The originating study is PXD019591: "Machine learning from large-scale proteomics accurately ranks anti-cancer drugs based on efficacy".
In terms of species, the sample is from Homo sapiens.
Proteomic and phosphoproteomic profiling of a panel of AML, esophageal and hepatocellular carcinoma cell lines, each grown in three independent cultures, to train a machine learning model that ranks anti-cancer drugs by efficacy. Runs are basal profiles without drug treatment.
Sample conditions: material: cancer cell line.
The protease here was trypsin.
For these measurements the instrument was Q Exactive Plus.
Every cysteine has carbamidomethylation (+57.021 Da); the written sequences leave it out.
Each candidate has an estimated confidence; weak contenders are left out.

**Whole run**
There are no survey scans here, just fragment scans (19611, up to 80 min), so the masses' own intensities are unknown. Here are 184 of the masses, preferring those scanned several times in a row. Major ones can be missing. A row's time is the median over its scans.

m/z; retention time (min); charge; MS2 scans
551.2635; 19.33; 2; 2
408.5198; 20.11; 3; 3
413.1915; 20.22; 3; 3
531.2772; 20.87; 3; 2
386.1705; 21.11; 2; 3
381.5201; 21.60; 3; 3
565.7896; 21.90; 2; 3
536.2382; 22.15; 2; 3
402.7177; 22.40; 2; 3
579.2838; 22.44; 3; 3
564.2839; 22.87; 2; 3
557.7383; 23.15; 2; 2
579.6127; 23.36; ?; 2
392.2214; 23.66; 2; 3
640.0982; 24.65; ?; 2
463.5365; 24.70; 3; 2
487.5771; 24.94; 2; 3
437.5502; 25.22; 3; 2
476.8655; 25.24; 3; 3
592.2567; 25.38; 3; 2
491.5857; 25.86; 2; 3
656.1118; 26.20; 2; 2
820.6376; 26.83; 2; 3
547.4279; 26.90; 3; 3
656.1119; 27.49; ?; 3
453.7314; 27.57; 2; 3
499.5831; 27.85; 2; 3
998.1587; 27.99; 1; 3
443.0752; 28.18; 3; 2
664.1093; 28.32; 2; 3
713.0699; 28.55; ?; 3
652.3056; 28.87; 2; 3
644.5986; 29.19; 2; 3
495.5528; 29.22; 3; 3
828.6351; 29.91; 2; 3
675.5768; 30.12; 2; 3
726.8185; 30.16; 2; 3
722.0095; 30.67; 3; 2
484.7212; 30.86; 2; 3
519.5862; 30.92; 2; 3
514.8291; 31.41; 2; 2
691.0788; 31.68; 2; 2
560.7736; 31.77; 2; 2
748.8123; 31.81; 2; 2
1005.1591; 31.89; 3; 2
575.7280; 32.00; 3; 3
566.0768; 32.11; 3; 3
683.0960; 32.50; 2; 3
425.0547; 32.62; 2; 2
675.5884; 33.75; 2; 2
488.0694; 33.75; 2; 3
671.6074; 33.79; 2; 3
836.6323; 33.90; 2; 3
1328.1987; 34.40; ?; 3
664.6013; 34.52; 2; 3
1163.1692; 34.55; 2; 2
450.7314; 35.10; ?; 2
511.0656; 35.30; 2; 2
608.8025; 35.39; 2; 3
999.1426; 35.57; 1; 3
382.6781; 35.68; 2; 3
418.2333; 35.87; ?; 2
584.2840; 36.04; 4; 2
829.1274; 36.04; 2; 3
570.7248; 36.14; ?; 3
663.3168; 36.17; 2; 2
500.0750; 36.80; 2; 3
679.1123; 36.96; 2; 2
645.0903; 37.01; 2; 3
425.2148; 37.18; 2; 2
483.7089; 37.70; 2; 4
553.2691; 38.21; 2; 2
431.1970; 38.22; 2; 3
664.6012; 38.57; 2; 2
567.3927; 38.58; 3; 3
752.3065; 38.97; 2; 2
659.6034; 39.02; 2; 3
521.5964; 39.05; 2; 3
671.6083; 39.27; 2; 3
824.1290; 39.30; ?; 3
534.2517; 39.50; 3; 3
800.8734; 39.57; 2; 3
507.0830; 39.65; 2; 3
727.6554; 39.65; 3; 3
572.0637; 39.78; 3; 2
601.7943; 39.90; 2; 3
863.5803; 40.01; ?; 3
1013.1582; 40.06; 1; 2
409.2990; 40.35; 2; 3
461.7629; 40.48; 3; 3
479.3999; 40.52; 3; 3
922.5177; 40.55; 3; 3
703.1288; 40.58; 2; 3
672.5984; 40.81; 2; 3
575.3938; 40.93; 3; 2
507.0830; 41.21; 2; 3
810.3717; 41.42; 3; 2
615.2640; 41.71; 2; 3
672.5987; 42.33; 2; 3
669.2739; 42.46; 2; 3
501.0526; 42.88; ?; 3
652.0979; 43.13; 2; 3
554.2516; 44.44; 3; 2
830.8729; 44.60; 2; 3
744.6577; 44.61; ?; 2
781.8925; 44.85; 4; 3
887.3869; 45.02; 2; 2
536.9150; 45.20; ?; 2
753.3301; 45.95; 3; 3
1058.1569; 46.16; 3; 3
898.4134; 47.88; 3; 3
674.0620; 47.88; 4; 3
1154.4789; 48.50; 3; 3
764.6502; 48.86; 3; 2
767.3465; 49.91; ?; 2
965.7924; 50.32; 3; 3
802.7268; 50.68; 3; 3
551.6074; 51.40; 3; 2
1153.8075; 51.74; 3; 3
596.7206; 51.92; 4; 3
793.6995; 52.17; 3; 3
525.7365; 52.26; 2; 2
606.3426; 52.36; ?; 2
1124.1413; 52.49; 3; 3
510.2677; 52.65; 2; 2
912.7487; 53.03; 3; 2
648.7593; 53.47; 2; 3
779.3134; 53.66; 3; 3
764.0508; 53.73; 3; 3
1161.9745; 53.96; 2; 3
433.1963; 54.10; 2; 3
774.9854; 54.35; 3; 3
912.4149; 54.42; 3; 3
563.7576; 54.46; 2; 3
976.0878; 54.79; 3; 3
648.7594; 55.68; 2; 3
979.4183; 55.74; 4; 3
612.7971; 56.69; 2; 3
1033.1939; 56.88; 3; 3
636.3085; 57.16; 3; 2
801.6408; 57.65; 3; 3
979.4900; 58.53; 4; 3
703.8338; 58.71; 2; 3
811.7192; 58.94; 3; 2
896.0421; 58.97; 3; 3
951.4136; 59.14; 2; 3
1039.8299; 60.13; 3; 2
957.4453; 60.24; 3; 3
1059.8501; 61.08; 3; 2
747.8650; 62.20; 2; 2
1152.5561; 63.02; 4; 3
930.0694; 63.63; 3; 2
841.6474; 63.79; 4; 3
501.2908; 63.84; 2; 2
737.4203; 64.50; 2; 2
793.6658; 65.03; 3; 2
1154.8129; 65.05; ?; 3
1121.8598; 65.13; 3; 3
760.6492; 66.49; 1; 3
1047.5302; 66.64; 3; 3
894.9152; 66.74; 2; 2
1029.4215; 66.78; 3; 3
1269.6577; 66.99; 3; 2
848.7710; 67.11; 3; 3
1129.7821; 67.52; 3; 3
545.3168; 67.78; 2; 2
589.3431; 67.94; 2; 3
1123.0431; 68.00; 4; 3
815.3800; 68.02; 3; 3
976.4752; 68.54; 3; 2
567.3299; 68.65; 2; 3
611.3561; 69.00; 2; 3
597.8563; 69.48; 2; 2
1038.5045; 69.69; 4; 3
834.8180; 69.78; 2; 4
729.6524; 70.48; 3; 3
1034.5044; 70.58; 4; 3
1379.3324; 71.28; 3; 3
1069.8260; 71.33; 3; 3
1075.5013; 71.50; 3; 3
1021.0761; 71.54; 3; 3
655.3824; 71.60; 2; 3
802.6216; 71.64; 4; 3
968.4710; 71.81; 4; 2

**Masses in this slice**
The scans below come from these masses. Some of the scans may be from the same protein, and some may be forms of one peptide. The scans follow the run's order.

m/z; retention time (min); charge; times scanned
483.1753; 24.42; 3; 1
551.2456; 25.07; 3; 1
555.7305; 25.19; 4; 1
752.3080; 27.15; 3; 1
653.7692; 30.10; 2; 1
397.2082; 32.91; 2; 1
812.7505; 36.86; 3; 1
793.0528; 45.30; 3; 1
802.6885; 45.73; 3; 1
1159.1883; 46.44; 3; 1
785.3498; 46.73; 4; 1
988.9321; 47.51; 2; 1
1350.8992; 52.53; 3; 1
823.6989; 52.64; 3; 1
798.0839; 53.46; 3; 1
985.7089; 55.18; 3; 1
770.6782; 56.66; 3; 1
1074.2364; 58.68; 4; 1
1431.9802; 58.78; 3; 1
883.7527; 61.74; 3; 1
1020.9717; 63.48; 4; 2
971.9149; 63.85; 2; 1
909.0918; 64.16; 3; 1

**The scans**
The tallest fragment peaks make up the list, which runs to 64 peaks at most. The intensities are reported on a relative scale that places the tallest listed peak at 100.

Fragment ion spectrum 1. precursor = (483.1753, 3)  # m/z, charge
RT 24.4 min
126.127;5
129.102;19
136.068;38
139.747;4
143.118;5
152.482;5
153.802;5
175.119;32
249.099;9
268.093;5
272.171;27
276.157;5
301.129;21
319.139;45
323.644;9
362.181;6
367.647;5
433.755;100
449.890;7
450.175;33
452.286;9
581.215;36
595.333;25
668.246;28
What each peak is:
m/z 175.119: y1+
m/z 450.175: y3+
m/z 581.215: y4+
m/z 668.246: y5+
m/z 301.129: b2+
Peptide: YHSQS(ph)PSMCDR (confidence 85%); or YHS(ph)QSPSMCDR (confidence 10%)
Protein: Forkhead box protein F1 (FOXF1, Q12946)

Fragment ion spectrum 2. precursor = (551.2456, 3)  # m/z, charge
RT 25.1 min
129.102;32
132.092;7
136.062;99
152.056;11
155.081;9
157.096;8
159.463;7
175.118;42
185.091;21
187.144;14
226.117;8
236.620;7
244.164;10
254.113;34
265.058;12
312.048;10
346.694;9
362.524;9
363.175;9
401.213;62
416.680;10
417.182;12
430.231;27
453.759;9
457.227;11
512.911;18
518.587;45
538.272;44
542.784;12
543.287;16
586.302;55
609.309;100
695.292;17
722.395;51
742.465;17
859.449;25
What each peak is:
m/z 175.118: y1+
m/z 401.213: y3+
m/z 538.272: y4+
m/z 609.309: y5+
m/z 722.395: y6+
m/z 859.449: y7+
m/z 430.231: y7++
m/z 542.784: y9++
m/z 586.302: y10++
m/z 185.091: b2+
m/z 254.113: b3-H3PO4+
m/z 695.292: b7-H3PO4+
m/z 416.680: b8-H3PO4++
m/z 157.096: a2+
m/z 518.587: precursor-H3PO4+++
m/z 226.117: int(PQ)
m/z 265.058: int(PS(ph))
m/z 363.175: int(PQH)
m/z 543.287: y9++ M+1
Peptide: SPS(ph)ESPQHIAHPER (confidence 50%); or S(ph)PSESPQHIAHPER (confidence 45%)
Protein: Zinc finger FYVE domain-containing protein 26 (ZFYVE26, Q68DK2)

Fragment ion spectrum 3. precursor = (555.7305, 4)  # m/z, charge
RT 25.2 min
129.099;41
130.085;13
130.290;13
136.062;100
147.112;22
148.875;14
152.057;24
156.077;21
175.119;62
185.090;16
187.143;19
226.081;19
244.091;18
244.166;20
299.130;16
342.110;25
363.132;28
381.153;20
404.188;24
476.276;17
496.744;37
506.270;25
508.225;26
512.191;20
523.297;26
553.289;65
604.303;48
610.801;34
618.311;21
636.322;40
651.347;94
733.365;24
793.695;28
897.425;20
What each peak is:
m/z 147.112: y1+
m/z 636.322: y5+
m/z 496.744: y8++
m/z 553.289: y9++
m/z 610.801: y10++
m/z 130.085: y1-NH3+
m/z 618.311: y5-H2O+
m/z 512.191: b5-H3PO4+
Peptide: MSHS(ph)SSSDTDINEIHTNHK (confidence 25%); or MSHSS(ph)SSDTDINEIHTNHK (confidence 20%); or MS(ph)HSSSSDTDINEIHTNHK (confidence 15%); or MSHSSSS(ph)DTDINEIHTNHK (confidence 15%)
Protein: Transcriptional regulator ATRX (ATRX, P46100), if the peptide is right

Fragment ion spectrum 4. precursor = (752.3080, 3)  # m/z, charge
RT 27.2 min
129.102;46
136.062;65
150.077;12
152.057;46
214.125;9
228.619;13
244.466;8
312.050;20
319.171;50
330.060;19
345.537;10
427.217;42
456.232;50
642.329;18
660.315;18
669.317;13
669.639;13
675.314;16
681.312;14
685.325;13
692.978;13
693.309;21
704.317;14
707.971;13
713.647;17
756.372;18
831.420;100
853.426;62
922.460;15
What each peak is:
m/z 319.171: y3+
m/z 456.232: y4+
m/z 228.619: y4++
m/z 642.329: y6+
m/z 756.372: y7+
m/z 853.426: y8+
m/z 427.217: y8++
Peptide: ESLS(ph)THTSPSQS(ph)PNSVHGSR (confidence 20%); or ESLSTHTS(ph)PSQS(ph)PNSVHGSR (confidence 20%); or ES(ph)LSTHTSPSQS(ph)PNSVHGSR (confidence 10%); or ESLST(ph)HTSPSQS(ph)PNSVHGSR (confidence 5%)
Protein: Rabenosyn-5 (RBSN, Q9H1K0), if the peptide is right

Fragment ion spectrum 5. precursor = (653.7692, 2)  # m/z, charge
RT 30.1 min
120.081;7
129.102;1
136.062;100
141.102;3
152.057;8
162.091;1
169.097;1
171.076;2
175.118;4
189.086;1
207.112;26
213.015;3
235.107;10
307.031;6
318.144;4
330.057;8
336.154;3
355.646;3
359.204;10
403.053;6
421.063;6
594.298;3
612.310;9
What each peak is:
m/z 175.118: y1+
m/z 359.204: y3+
m/z 355.646: y6++
m/z 235.107: b2+
m/z 336.154: b3+
m/z 612.310: y6-H3PO4+
m/z 318.144: b3-H2O+
m/z 207.112: a2+
m/z 120.081: F immonium
Peptide: SFTSSSPSS(ph)PSR (confidence 65%); or SFTSSSPS(ph)SPSR (confidence 20%)
Protein: Sorbin and SH3 domain-containing protein 2 (SORBS2, O94875)

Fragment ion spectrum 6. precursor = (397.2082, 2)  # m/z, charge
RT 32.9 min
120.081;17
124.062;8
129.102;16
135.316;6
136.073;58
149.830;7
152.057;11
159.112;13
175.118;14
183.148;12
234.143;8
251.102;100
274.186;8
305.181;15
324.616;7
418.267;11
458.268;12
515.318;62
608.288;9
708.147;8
What each peak is:
m/z 234.143: y2+
m/z 305.181: y3+
m/z 418.267: y4+
m/z 515.318: y5+
m/z 129.102: y1-H2O+
m/z 251.102: a2+
m/z 136.073: Y immonium
Peptide: DYPLASK (confidence 99%)
Protein: Inosine-5'-monophosphate dehydrogenase 2 (IMPDH2, P12268) (or a close relative)

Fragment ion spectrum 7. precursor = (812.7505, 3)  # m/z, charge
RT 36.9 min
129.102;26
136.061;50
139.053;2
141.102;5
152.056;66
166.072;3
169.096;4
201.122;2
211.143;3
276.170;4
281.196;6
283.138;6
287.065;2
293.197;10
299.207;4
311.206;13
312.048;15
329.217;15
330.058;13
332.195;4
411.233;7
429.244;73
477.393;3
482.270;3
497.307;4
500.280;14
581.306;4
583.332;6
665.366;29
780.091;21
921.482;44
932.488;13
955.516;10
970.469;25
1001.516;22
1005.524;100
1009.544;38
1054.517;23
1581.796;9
What each peak is:
m/z 332.195: y3+
m/z 429.244: y4+
m/z 500.280: y5+
m/z 1009.544: y11+
m/z 970.469: y19++
m/z 1054.517: y21++
m/z 329.217: b3+
m/z 497.307: b5+
m/z 1581.796: b15+
m/z 129.102: y1-H2O+
m/z 411.233: y4-H2O+
m/z 921.482: y19-H3PO4++
m/z 1005.524: y21-H3PO4++
m/z 311.206: b3-H2O+
m/z 665.366: b13-H3PO4++
m/z 955.516: b20-H3PO4++
m/z 780.091: precursor-H3PO4+++
m/z 141.102: int(PA-CO)
m/z 169.096: int(PA)
m/z 201.122: int(SL)
m/z 211.143: int(LP)
m/z 283.138: int(PGQ)
Peptide: KSLPAPVAQRPDS(ph)PGGGLQAPGQK (confidence 90%)
Protein: Intracellular hyaluronan-binding protein 4 (HABP4, Q5JVS0)

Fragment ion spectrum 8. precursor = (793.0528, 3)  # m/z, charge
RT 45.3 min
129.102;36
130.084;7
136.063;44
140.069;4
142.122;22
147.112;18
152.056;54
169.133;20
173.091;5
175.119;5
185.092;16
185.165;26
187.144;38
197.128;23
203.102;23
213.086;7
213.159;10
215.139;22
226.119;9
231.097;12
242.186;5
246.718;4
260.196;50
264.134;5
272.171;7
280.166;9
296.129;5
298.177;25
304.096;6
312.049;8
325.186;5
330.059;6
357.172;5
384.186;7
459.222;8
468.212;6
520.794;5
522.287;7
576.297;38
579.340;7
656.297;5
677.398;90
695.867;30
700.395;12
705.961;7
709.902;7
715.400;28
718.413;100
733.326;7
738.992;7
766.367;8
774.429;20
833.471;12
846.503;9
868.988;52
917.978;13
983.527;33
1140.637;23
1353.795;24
What each peak is:
m/z 147.112: y1+
m/z 260.196: y2+
m/z 522.287: y4+
m/z 718.413: y6+
m/z 846.503: y7+
m/z 215.139: b2+
m/z 129.102: y1-H2O+
m/z 130.084: y1-NH3+
m/z 242.186: y2-H2O+
m/z 700.395: y6-H2O+
m/z 579.340: y10-H3PO4++
m/z 1353.795: y12-H3PO4+
m/z 677.398: y12-H3PO4++
m/z 917.978: y16-H3PO4++
m/z 197.128: b2-H2O+
m/z 298.177: b3-H2O+
m/z 187.144: a2+
m/z 173.091: int(AT)
m/z 185.092: int(TT-H2O)
m/z 203.102: int(TT)
m/z 213.086: int(TE-H2O)
m/z 231.097: int(TE)
m/z 459.222: int(PVFD)
Peptide: LTTEATQT(ph)PVS(ph)NKKPVFDLK (confidence 70%); or LTTEAT(ph)QTPVS(ph)NKKPVFDLK (confidence 20%)
Protein: Nucleolar and spindle-associated protein 1 (NUSAP1, Q9BXS6)

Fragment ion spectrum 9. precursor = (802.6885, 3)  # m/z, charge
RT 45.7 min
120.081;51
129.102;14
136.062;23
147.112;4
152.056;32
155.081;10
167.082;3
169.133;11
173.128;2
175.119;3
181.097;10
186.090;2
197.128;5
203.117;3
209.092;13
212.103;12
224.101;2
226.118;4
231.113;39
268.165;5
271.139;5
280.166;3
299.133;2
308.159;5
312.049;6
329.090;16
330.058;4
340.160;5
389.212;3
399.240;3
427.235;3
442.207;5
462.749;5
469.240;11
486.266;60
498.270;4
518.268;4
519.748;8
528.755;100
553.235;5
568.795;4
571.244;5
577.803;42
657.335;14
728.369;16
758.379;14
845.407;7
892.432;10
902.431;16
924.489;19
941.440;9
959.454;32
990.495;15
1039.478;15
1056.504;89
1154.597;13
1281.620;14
What each peak is:
m/z 147.112: y1+
m/z 389.212: y3+
m/z 486.266: y4+
m/z 758.379: y7+
m/z 845.407: y8+
m/z 902.431: y9+
m/z 959.454: y10+
m/z 1056.504: y11+
m/z 528.755: y11++
m/z 1281.620: y14+
m/z 1039.478: y21++
m/z 329.090: b2+
m/z 129.102: y1-H2O+
m/z 469.240: y4-NH3+
m/z 519.748: y11-H2O++
m/z 892.432: y19-H3PO4++
m/z 990.495: y21-H3PO4++
m/z 231.113: b2-H3PO4+
m/z 427.235: b4-H3PO4+
m/z 498.270: b5-H3PO4+
m/z 155.081: int(PG)
m/z 169.133: int(PV-CO)
m/z 197.128: int(PV)
m/z 212.103: int(PN)
m/z 226.118: int(QP)
m/z 268.165: int(PVA)
m/z 299.133: int(PGGS)
m/z 340.160: int(QPN)
m/z 120.081: F immonium
Peptide: FT(ph)PVASKFS(ph)PGAPGGSGSQPNQK (confidence 90%); or FT(ph)PVAS(ph)KFSPGAPGGSGSQPNQK (confidence 5%)
Protein: Zyxin (ZYX, Q15942)

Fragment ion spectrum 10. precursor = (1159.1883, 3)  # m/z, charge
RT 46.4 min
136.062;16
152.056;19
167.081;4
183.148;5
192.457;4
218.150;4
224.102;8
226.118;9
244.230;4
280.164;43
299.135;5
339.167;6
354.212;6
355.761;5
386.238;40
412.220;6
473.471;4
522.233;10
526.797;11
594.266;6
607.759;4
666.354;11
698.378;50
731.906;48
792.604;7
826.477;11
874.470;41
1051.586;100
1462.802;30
What each peak is:
m/z 218.150: y2+
m/z 386.238: y4+
m/z 698.378: y7+
m/z 826.477: y8+
m/z 1051.586: y10+
m/z 1462.802: y14+
m/z 731.906: y14++
m/z 874.470: y17++
m/z 339.167: b4-H3PO4+
m/z 226.118: int(PQ)
m/z 299.135: int(PSN)
m/z 354.212: int(PQK)
m/z 412.220: int(PSNI)
m/z 666.354: int(PQKPSQ)
Peptide: ATS(ph)PLCTSTASMVSSS(ph)PSTPSNIPQKPSQPAAK (confidence 20%); or ATS(ph)PLCTSTASMVS(ph)SSPSTPSNIPQKPSQPAAK (confidence 5%); or ATS(ph)PLCTSTASMVSS(ph)SPSTPSNIPQKPSQPAAK (confidence 5%); or ATS(ph)PLCTSTAS(ph)MVSSSPSTPSNIPQKPSQPAAK (confidence 5%)
Protein: CAP-Gly domain-containing linker protein 1 (CLIP1, P30622), if the peptide is right

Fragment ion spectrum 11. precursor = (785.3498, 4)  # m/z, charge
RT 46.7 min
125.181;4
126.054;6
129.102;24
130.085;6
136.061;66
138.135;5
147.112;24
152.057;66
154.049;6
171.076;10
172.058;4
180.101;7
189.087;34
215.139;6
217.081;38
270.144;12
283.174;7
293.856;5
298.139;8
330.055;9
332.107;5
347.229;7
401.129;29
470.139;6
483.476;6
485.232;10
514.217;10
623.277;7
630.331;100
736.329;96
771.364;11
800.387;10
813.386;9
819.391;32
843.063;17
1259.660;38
What each peak is:
m/z 147.112: y1+
m/z 347.229: y3+
m/z 1259.660: y11+
m/z 630.331: y11++
m/z 217.081: b2+
m/z 332.107: b3+
m/z 129.102: y1-H2O+
m/z 130.085: y1-NH3+
m/z 215.139: y4-NH3++
m/z 401.129: b4-H2O+
m/z 514.217: b5-H2O+
m/z 189.087: a2+
m/z 283.174: int(PGK)
Peptide: SEDSIAGSGVEHST(ph)PDTEPGKEESWVSIK (confidence 25%); or SEDSIAGSGVEHS(ph)TPDTEPGKEESWVSIK (confidence 10%); or SEDS(ph)IAGSGVEHSTPDTEPGKEESWVSIK (confidence 10%); or SEDSIAGS(ph)GVEHSTPDTEPGKEESWVSIK (confidence 10%)
Protein: A-kinase anchor protein 12 (AKAP12, Q02952), if the peptide is right

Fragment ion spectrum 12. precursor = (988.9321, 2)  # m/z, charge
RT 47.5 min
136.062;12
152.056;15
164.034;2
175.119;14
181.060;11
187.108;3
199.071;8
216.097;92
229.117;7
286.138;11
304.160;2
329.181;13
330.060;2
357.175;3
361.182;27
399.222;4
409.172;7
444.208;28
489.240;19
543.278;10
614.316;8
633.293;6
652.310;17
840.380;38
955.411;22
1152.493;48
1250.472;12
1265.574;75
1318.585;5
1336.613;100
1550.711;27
What each peak is:
m/z 175.119: y1+
m/z 304.160: y2+
m/z 361.182: y3+
m/z 489.240: y4+
m/z 652.310: y5+
m/z 840.380: y7+
m/z 955.411: y8+
m/z 1250.472: y10+
m/z 216.097: b2+
m/z 329.181: b3+
m/z 444.208: b4+
m/z 543.278: b5+
m/z 614.316: b6+
m/z 1152.493: y10-H3PO4+
m/z 1265.574: y11-H3PO4+
m/z 633.293: y11-H3PO4++
m/z 1336.613: y12-H3PO4+
m/z 1550.711: y14-H3PO4+
m/z 199.071: b2-NH3+
m/z 229.117: int(ID)
m/z 286.138: int(DVA)
m/z 357.175: int(QID)
m/z 399.222: int(IDVA)
Peptide: SQIDVALS(ph)QDSTYQGER (confidence 99%)
Protein: Regulator of nonsense transcripts 1 (UPF1, Q92900)

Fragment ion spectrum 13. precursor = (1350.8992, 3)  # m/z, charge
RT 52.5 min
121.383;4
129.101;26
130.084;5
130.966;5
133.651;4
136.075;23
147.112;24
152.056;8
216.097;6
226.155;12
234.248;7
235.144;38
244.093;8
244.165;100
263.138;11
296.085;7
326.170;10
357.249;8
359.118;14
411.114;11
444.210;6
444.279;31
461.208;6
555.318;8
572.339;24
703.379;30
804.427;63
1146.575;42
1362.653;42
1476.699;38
What each peak is:
m/z 147.112: y1+
m/z 244.165: y2+
m/z 357.249: y3+
m/z 444.279: y4+
m/z 572.339: y5+
m/z 703.379: y6+
m/z 804.427: y7+
m/z 1146.575: y10+
m/z 1362.653: y12+
m/z 1476.699: y13+
m/z 263.138: b2+
m/z 129.101: y1-H2O+
m/z 130.084: y1-NH3+
m/z 226.155: y2-H2O+
m/z 235.144: a2+
m/z 216.097: int(QS)
m/z 244.093: int(NE)
m/z 326.170: int(PLD)
m/z 359.118: int(NED)
m/z 444.210: int(ETVN)
m/z 461.208: int(DITM)
m/z 136.075: Y immonium
Peptide: YVES(ph)DDEKPLDDETVNEDASNENSENDITMQSLPK (confidence 40%); or YVESDDEKPLDDETVNEDAS(ph)NENSENDITMQSLPK (confidence 30%); or YVESDDEKPLDDET(ph)VNEDASNENSENDITMQSLPK (confidence 20%)
Protein: Transcriptional regulator ATRX (ATRX, P46100)

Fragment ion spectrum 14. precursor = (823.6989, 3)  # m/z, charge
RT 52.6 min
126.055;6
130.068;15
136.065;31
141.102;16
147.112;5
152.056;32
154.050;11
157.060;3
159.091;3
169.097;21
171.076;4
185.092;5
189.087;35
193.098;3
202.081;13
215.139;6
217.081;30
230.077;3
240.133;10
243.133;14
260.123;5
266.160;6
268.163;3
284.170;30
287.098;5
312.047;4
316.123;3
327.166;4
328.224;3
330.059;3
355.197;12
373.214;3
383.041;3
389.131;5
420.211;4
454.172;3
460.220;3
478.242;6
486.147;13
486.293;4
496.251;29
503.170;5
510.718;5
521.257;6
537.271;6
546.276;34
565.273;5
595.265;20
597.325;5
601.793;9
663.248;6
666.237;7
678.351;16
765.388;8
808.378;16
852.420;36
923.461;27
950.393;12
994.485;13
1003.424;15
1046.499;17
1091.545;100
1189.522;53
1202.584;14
What each peak is:
m/z 147.112: y1+
m/z 284.170: y2+
m/z 496.251: y4+
m/z 663.248: y5+
m/z 950.393: y8+
m/z 1189.522: y11+
m/z 595.265: y11++
m/z 217.081: b2+
m/z 389.131: b4+
m/z 503.170: b5+
m/z 666.237: b6+
m/z 266.160: y2-H2O+
m/z 478.242: y4-H2O+
m/z 565.273: y5-H3PO4+
m/z 678.351: y6-H3PO4+
m/z 765.388: y7-H3PO4+
m/z 852.420: y8-H3PO4+
m/z 923.461: y9-H3PO4+
m/z 1003.424: y9-H2O+
m/z 994.485: y10-H3PO4+
m/z 1091.545: y11-H3PO4+
m/z 546.276: y11-H3PO4++
m/z 486.147: b5-NH3+
m/z 189.087: a2+
m/z 141.102: int(PA-CO)
m/z 169.097: int(PA)
m/z 202.081: int(DN-CO)
m/z 215.139: int(TL)
m/z 230.077: int(DN)
m/z 240.133: int(PAA)
m/z 243.133: int(LE)
m/z 260.123: int(SAT)
m/z 287.098: int(GDN)
m/z 327.166: int(PAAS)
m/z 328.224: int(TLL)
Peptide: SEGDNYSATLLEPAASSLS(ph)PDHK (confidence 99%)
Protein: PALM2-AKAP2 fusion protein (PALM2AKAP2, Q9Y2D5)

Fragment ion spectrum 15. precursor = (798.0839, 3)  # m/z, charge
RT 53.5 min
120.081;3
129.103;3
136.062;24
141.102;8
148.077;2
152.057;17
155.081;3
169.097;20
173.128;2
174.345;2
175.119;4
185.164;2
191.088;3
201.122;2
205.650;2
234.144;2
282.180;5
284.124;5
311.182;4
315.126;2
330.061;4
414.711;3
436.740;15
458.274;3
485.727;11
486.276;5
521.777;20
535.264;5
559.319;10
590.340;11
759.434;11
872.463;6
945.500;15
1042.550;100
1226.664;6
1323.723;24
What each peak is:
m/z 175.119: y1+
m/z 458.274: y4+
m/z 559.319: y5+
m/z 759.434: y7+
m/z 945.500: y9+
m/z 1042.550: y10+
m/z 521.777: y10++
m/z 1226.664: y12+
m/z 1323.723: y13+
m/z 155.081: b2+
m/z 311.182: b3+
m/z 485.727: b9++
m/z 535.264: b10++
m/z 590.340: b6-H3PO4+
m/z 872.463: b9-H3PO4+
m/z 436.740: b9-H3PO4++
m/z 486.276: b10-H3PO4++
m/z 141.102: int(PA-CO)
m/z 169.097: int(PA)
m/z 173.128: int(TV-CO)
m/z 201.122: int(TV)
m/z 282.180: int(PAL)
m/z 284.124: int(PGE)
Peptide: PGRPLS(ph)PANVPALPGETVTSPVR (confidence 99%)
Protein: MICAL-like protein 2 (MICALL2, Q8IY33)

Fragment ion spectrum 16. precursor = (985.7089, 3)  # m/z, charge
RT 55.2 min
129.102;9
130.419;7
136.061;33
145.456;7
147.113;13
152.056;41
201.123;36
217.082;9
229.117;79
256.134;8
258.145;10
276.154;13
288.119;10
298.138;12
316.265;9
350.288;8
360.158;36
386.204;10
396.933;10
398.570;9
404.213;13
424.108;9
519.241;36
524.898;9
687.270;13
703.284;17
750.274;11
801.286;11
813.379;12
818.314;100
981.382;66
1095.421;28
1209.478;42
What each peak is:
m/z 147.113: y1+
m/z 276.154: y2+
m/z 404.213: y3+
m/z 519.241: y4+
m/z 229.117: b2+
m/z 360.158: b3+
m/z 129.102: y1-H2O+
m/z 258.145: y2-H2O+
m/z 386.204: y3-H2O+
m/z 703.284: y6-H3PO4+
m/z 818.314: y7-H3PO4+
m/z 981.382: y8-H3PO4+
m/z 1095.421: y9-H3PO4+
m/z 201.123: a2+
m/z 217.082: int(SE)
m/z 288.119: int(SEA)
Peptide: VEMMSEAALNGNGDDLNNYDS(ph)DDQEK selected as M+1 (confidence 90%)
Protein: CAP-Gly domain-containing linker protein 1 (CLIP1, P30622)

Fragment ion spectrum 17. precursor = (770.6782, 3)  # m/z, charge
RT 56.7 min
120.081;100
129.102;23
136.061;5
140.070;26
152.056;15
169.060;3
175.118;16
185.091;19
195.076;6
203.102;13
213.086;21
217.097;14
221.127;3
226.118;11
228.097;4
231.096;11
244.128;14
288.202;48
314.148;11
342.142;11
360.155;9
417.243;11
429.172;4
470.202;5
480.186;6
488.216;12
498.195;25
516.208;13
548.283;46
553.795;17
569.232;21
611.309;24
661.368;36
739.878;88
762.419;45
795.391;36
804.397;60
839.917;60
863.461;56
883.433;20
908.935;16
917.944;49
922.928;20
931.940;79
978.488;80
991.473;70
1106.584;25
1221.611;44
What each peak is:
m/z 175.118: y1+
m/z 288.202: y2+
m/z 417.243: y3+
m/z 548.283: y4+
m/z 661.368: y5+
m/z 762.419: y6+
m/z 863.461: y7+
m/z 978.488: y8+
m/z 1106.584: y9+
m/z 553.795: y9++
m/z 1221.611: y10+
m/z 611.309: y10++
m/z 739.878: y13++
m/z 804.397: y14++
m/z 839.917: y15++
m/z 883.433: y16++
m/z 231.096: b2+
m/z 795.391: y14-H2O++
m/z 917.944: y17-H3PO4++
m/z 991.473: y18-H3PO4++
m/z 213.086: b2-H2O+
m/z 360.155: b3-H2O+
m/z 203.102: a2+
m/z 244.128: int(DK)
m/z 120.081: F immonium
Peptide: ETFS(ph)SAEGTVDKDTTIMELR (confidence 90%); or ETFSS(ph)AEGTVDKDTTIMELR (confidence 5%)
Protein: Transcriptional regulator ATRX (ATRX, P46100)

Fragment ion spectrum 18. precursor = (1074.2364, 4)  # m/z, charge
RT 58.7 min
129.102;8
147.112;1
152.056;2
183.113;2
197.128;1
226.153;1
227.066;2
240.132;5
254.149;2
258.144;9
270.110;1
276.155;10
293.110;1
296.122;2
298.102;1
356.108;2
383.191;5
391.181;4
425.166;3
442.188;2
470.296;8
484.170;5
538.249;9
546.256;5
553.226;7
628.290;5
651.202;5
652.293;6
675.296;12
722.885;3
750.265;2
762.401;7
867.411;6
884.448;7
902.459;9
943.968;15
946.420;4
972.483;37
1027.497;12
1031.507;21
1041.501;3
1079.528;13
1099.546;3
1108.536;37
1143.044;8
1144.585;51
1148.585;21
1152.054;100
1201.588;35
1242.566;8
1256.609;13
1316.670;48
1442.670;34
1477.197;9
What each peak is:
m/z 147.112: y1+
m/z 276.155: y2+
m/z 391.181: y3+
m/z 538.249: y4+
m/z 867.411: y7+
m/z 1148.585: y10+
m/z 1316.670: y12+
m/z 722.885: y13++
m/z 943.968: y17++
m/z 972.483: y18++
m/z 1108.536: y21++
m/z 1152.054: y22++
m/z 1201.588: y23++
m/z 1242.566: b10+
m/z 129.102: y1-H2O+
m/z 258.144: y2-H2O+
m/z 1027.497: y19-H2O++
m/z 1143.044: y22-H2O++
m/z 1256.609: y24-H2O++
m/z 183.113: b2-H3PO4+
m/z 254.149: b3-H3PO4+
m/z 383.191: b4-H3PO4+
m/z 546.256: b5-H3PO4+
m/z 675.296: b6-H3PO4+
m/z 902.459: b8-H3PO4+
m/z 1031.507: b9-H3PO4+
m/z 1144.585: b10-H3PO4+
m/z 226.153: int(KP)
m/z 293.110: int(EY)
m/z 470.296: int(KVEL)
m/z 651.202: int(PS(ph)EEQ)
m/z 750.265: int(PS(ph)EEQV)
Peptide: LS(ph)AEYEKVELPS(ph)EEQVSGSQGPSEEKPAPLATEVFDEK (confidence 95%)
Protein: A-kinase anchor protein 12 (AKAP12, Q02952)

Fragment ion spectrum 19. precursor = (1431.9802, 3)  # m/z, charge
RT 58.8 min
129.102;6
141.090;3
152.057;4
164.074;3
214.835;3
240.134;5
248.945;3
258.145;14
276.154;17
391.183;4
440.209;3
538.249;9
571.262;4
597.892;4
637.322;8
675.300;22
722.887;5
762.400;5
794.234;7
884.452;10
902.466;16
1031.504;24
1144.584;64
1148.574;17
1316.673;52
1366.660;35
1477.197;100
What each peak is:
m/z 276.154: y2+
m/z 391.183: y3+
m/z 538.249: y4+
m/z 637.322: y5+
m/z 1148.574: y10+
m/z 1316.673: y12+
m/z 722.887: y13++
m/z 129.102: y1-H2O+
m/z 258.145: y2-H2O+
m/z 675.300: b6-H3PO4+
m/z 902.466: b8-H3PO4+
m/z 1031.504: b9-H3PO4+
m/z 1144.584: b10-H3PO4+
Peptide: LS(ph)AEYEKVELPSEEQVSGSQGPS(ph)EEKPAPLATEVFDEK (confidence 25%); or LS(ph)AEYEKVELPSEEQVSGS(ph)QGPSEEKPAPLATEVFDEK (confidence 20%); or LS(ph)AEYEKVELPSEEQVS(ph)GSQGPSEEKPAPLATEVFDEK (confidence 20%); or LS(ph)AEYEKVELPS(ph)EEQVSGSQGPSEEKPAPLATEVFDEK (confidence 20%)
Protein: A-kinase anchor protein 12 (AKAP12, Q02952)

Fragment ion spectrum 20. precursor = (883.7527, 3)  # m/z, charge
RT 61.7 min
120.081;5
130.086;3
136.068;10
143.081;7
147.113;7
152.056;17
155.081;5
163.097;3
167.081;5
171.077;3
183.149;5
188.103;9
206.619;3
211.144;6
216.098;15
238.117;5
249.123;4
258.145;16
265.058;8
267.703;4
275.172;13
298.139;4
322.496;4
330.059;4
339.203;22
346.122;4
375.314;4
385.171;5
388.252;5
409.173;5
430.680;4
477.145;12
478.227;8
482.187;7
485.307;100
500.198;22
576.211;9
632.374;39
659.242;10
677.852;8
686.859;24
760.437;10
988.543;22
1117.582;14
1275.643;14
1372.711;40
What each peak is:
m/z 147.113: y1+
m/z 275.172: y2+
m/z 388.252: y3+
m/z 485.307: y4+
m/z 632.374: y5+
m/z 760.437: y6+
m/z 988.543: y8+
m/z 1117.582: y9+
m/z 1275.643: y11+
m/z 1372.711: y12+
m/z 686.859: y12++
m/z 216.098: b2+
m/z 130.086: y1-NH3+
m/z 258.145: y2-NH3+
m/z 677.852: y12-H2O++
m/z 188.103: a2+
m/z 155.081: int(PG)
m/z 183.149: int(PI-CO)
m/z 211.144: int(PI)
m/z 265.058: int(PS(ph))
m/z 339.203: int(PIQ)
m/z 346.122: int(TED)
m/z 385.171: int(PGTE)
m/z 500.198: int(PGTED)
m/z 120.081: F immonium
Peptide: NTPS(ph)PDVTLGTNPGTEDIQFPIQK (confidence 65%); or NTPSPDVT(ph)LGTNPGTEDIQFPIQK (confidence 20%)
Protein: SURP and G-patch domain-containing protein 2 (SUGP2, Q8IX01)

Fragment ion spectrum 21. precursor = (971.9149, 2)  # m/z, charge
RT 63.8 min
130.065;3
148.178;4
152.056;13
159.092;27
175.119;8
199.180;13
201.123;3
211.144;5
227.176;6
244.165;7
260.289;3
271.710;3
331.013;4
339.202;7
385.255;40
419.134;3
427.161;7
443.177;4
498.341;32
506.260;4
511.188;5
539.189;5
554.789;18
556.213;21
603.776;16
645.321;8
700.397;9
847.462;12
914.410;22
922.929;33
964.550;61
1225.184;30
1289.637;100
What each peak is:
m/z 175.119: y1+
m/z 385.255: y3+
m/z 498.341: y4+
m/z 700.397: y6+
m/z 847.462: y7+
m/z 1289.637: y11+
m/z 645.321: y11++
m/z 556.213: b5-H3PO4+
m/z 922.929: precursor-H3PO4++
m/z 211.144: int(LP)
m/z 443.177: int(EPTD)
m/z 159.092: W immonium
Peptide: WS(ph)GNEPTDEFSDLPLR (confidence 90%)
Protein: DISP complex protein LRCH3 (LRCH3, Q96II8)

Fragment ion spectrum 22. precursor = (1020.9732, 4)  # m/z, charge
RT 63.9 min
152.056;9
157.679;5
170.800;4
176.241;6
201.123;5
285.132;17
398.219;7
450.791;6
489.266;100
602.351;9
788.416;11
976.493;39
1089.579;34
What each peak is:
m/z 489.266: y5+
m/z 602.351: y6+
m/z 788.416: y8+
m/z 976.493: y10+
m/z 1089.579: y11+
m/z 285.132: b2+
m/z 398.219: b3+
m/z 201.123: int(SL)
Peptide: FHINWEDNTEKLEDAESS(ph)NPNLQSLLSTDALPSASK (confidence 15%); or FHINWEDNTEKLEDAES(ph)SNPNLQSLLSTDALPSASK (confidence 15%); or FHINWEDNTEKLEDAESSNPNLQS(ph)LLSTDALPSASK (confidence 15%); or FHINWEDNT(ph)EKLEDAESSNPNLQSLLSTDALPSASK (confidence 10%)
Protein: Histone chaperone ASF1A (ASF1A, Q9Y294), if the peptide is right

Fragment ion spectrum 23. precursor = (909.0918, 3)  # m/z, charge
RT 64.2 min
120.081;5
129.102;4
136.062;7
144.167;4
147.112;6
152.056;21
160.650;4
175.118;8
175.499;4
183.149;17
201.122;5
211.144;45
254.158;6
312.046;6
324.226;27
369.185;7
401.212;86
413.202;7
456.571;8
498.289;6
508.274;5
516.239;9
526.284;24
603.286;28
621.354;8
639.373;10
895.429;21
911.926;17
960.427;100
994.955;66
What each peak is:
m/z 175.118: y1+
m/z 401.212: y3+
m/z 516.239: y4+
m/z 895.429: y7+
m/z 911.926: y16++
m/z 201.122: b2+
m/z 413.202: b4+
m/z 526.284: b5+
m/z 639.373: b6+
m/z 994.955: y18-H3PO4++
m/z 508.274: b5-H2O+
m/z 621.354: b6-H2O+
m/z 498.289: a5+
m/z 183.149: int(PL-CO)
m/z 211.144: int(PL)
m/z 324.226: int(PLL)
Peptide: LSDPLLPS(ph)PEDETGSLVHLEDPER (confidence 85%)
Protein: Protein phosphatase Slingshot homolog 1 (SSH1, Q8WYL5)

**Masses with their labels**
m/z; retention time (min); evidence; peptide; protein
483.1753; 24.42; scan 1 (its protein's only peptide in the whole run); YHSQS(ph)PSMCDR (site uncertain); FOXF1 (rests on one peptide)
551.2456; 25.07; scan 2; SPS(ph)ESPQHIAHPER (site uncertain); ZFYVE26
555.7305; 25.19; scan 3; MSHS(ph)SSSDTDINEIHTNHK (only a guess); ATRX, if the peptide is right
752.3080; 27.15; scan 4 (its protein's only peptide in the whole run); ESLS(ph)THTSPSQS(ph)PNSVHGSR (only a guess); RBSN, if the peptide is right (rests on one peptide)
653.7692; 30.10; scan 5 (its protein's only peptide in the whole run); SFTSSSPSS(ph)PSR (site uncertain); SORBS2 (rests on one peptide)
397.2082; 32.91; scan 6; DYPLASK; IMPDH2 (or a close relative)
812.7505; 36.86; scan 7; KSLPAPVAQRPDS(ph)PGGGLQAPGQK; HABP4
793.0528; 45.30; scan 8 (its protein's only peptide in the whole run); LTTEATQT(ph)PVS(ph)NKKPVFDLK (site uncertain); NUSAP1 (rests on one peptide)
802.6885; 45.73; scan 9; FT(ph)PVASKFS(ph)PGAPGGSGSQPNQK (site uncertain); ZYX
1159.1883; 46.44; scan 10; ATS(ph)PLCTSTASMVSSS(ph)PSTPSNIPQKPSQPAAK (only a guess); CLIP1, if the peptide is right
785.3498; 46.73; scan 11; SEDSIAGSGVEHST(ph)PDTEPGKEESWVSIK (only a guess); AKAP12, if the peptide is right
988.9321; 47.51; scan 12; SQIDVALS(ph)QDSTYQGER; UPF1
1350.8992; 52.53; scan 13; YVES(ph)DDEKPLDDETVNEDASNENSENDITMQSLPK (site uncertain); ATRX
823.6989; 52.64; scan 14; SEGDNYSATLLEPAASSLS(ph)PDHK; PALM2AKAP2
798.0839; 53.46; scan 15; PGRPLS(ph)PANVPALPGETVTSPVR; MICALL2
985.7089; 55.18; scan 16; VEMMSEAALNGNGDDLNNYDS(ph)DDQEK selected as M+1; CLIP1
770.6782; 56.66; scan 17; ETFS(ph)SAEGTVDKDTTIMELR (site uncertain); ATRX
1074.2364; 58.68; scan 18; LS(ph)AEYEKVELPS(ph)EEQVSGSQGPSEEKPAPLATEVFDEK; AKAP12
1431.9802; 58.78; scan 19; LS(ph)AEYEKVELPSEEQVSGSQGPS(ph)EEKPAPLATEVFDEK (site uncertain); AKAP12
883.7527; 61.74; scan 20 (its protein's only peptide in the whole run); NTPS(ph)PDVTLGTNPGTEDIQFPIQK (site uncertain); SUGP2 (rests on one peptide)
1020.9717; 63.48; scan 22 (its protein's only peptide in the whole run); FHINWEDNTEKLEDAESS(ph)NPNLQSLLSTDALPSASK (only a guess); ASF1A, if the peptide is right (rests on one peptide)
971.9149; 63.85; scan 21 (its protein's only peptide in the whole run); WS(ph)GNEPTDEFSDLPLR; LRCH3 (rests on one peptide)
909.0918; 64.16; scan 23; LSDPLLPS(ph)PEDETGSLVHLEDPER; SSH1

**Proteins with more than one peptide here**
- Scans 13 and 17: 2 peptides of Transcriptional regulator ATRX (ATRX, P46100). These scans cover residues 89-123 and 886-905 of its 2492 residues. Scan 3 may belong here too.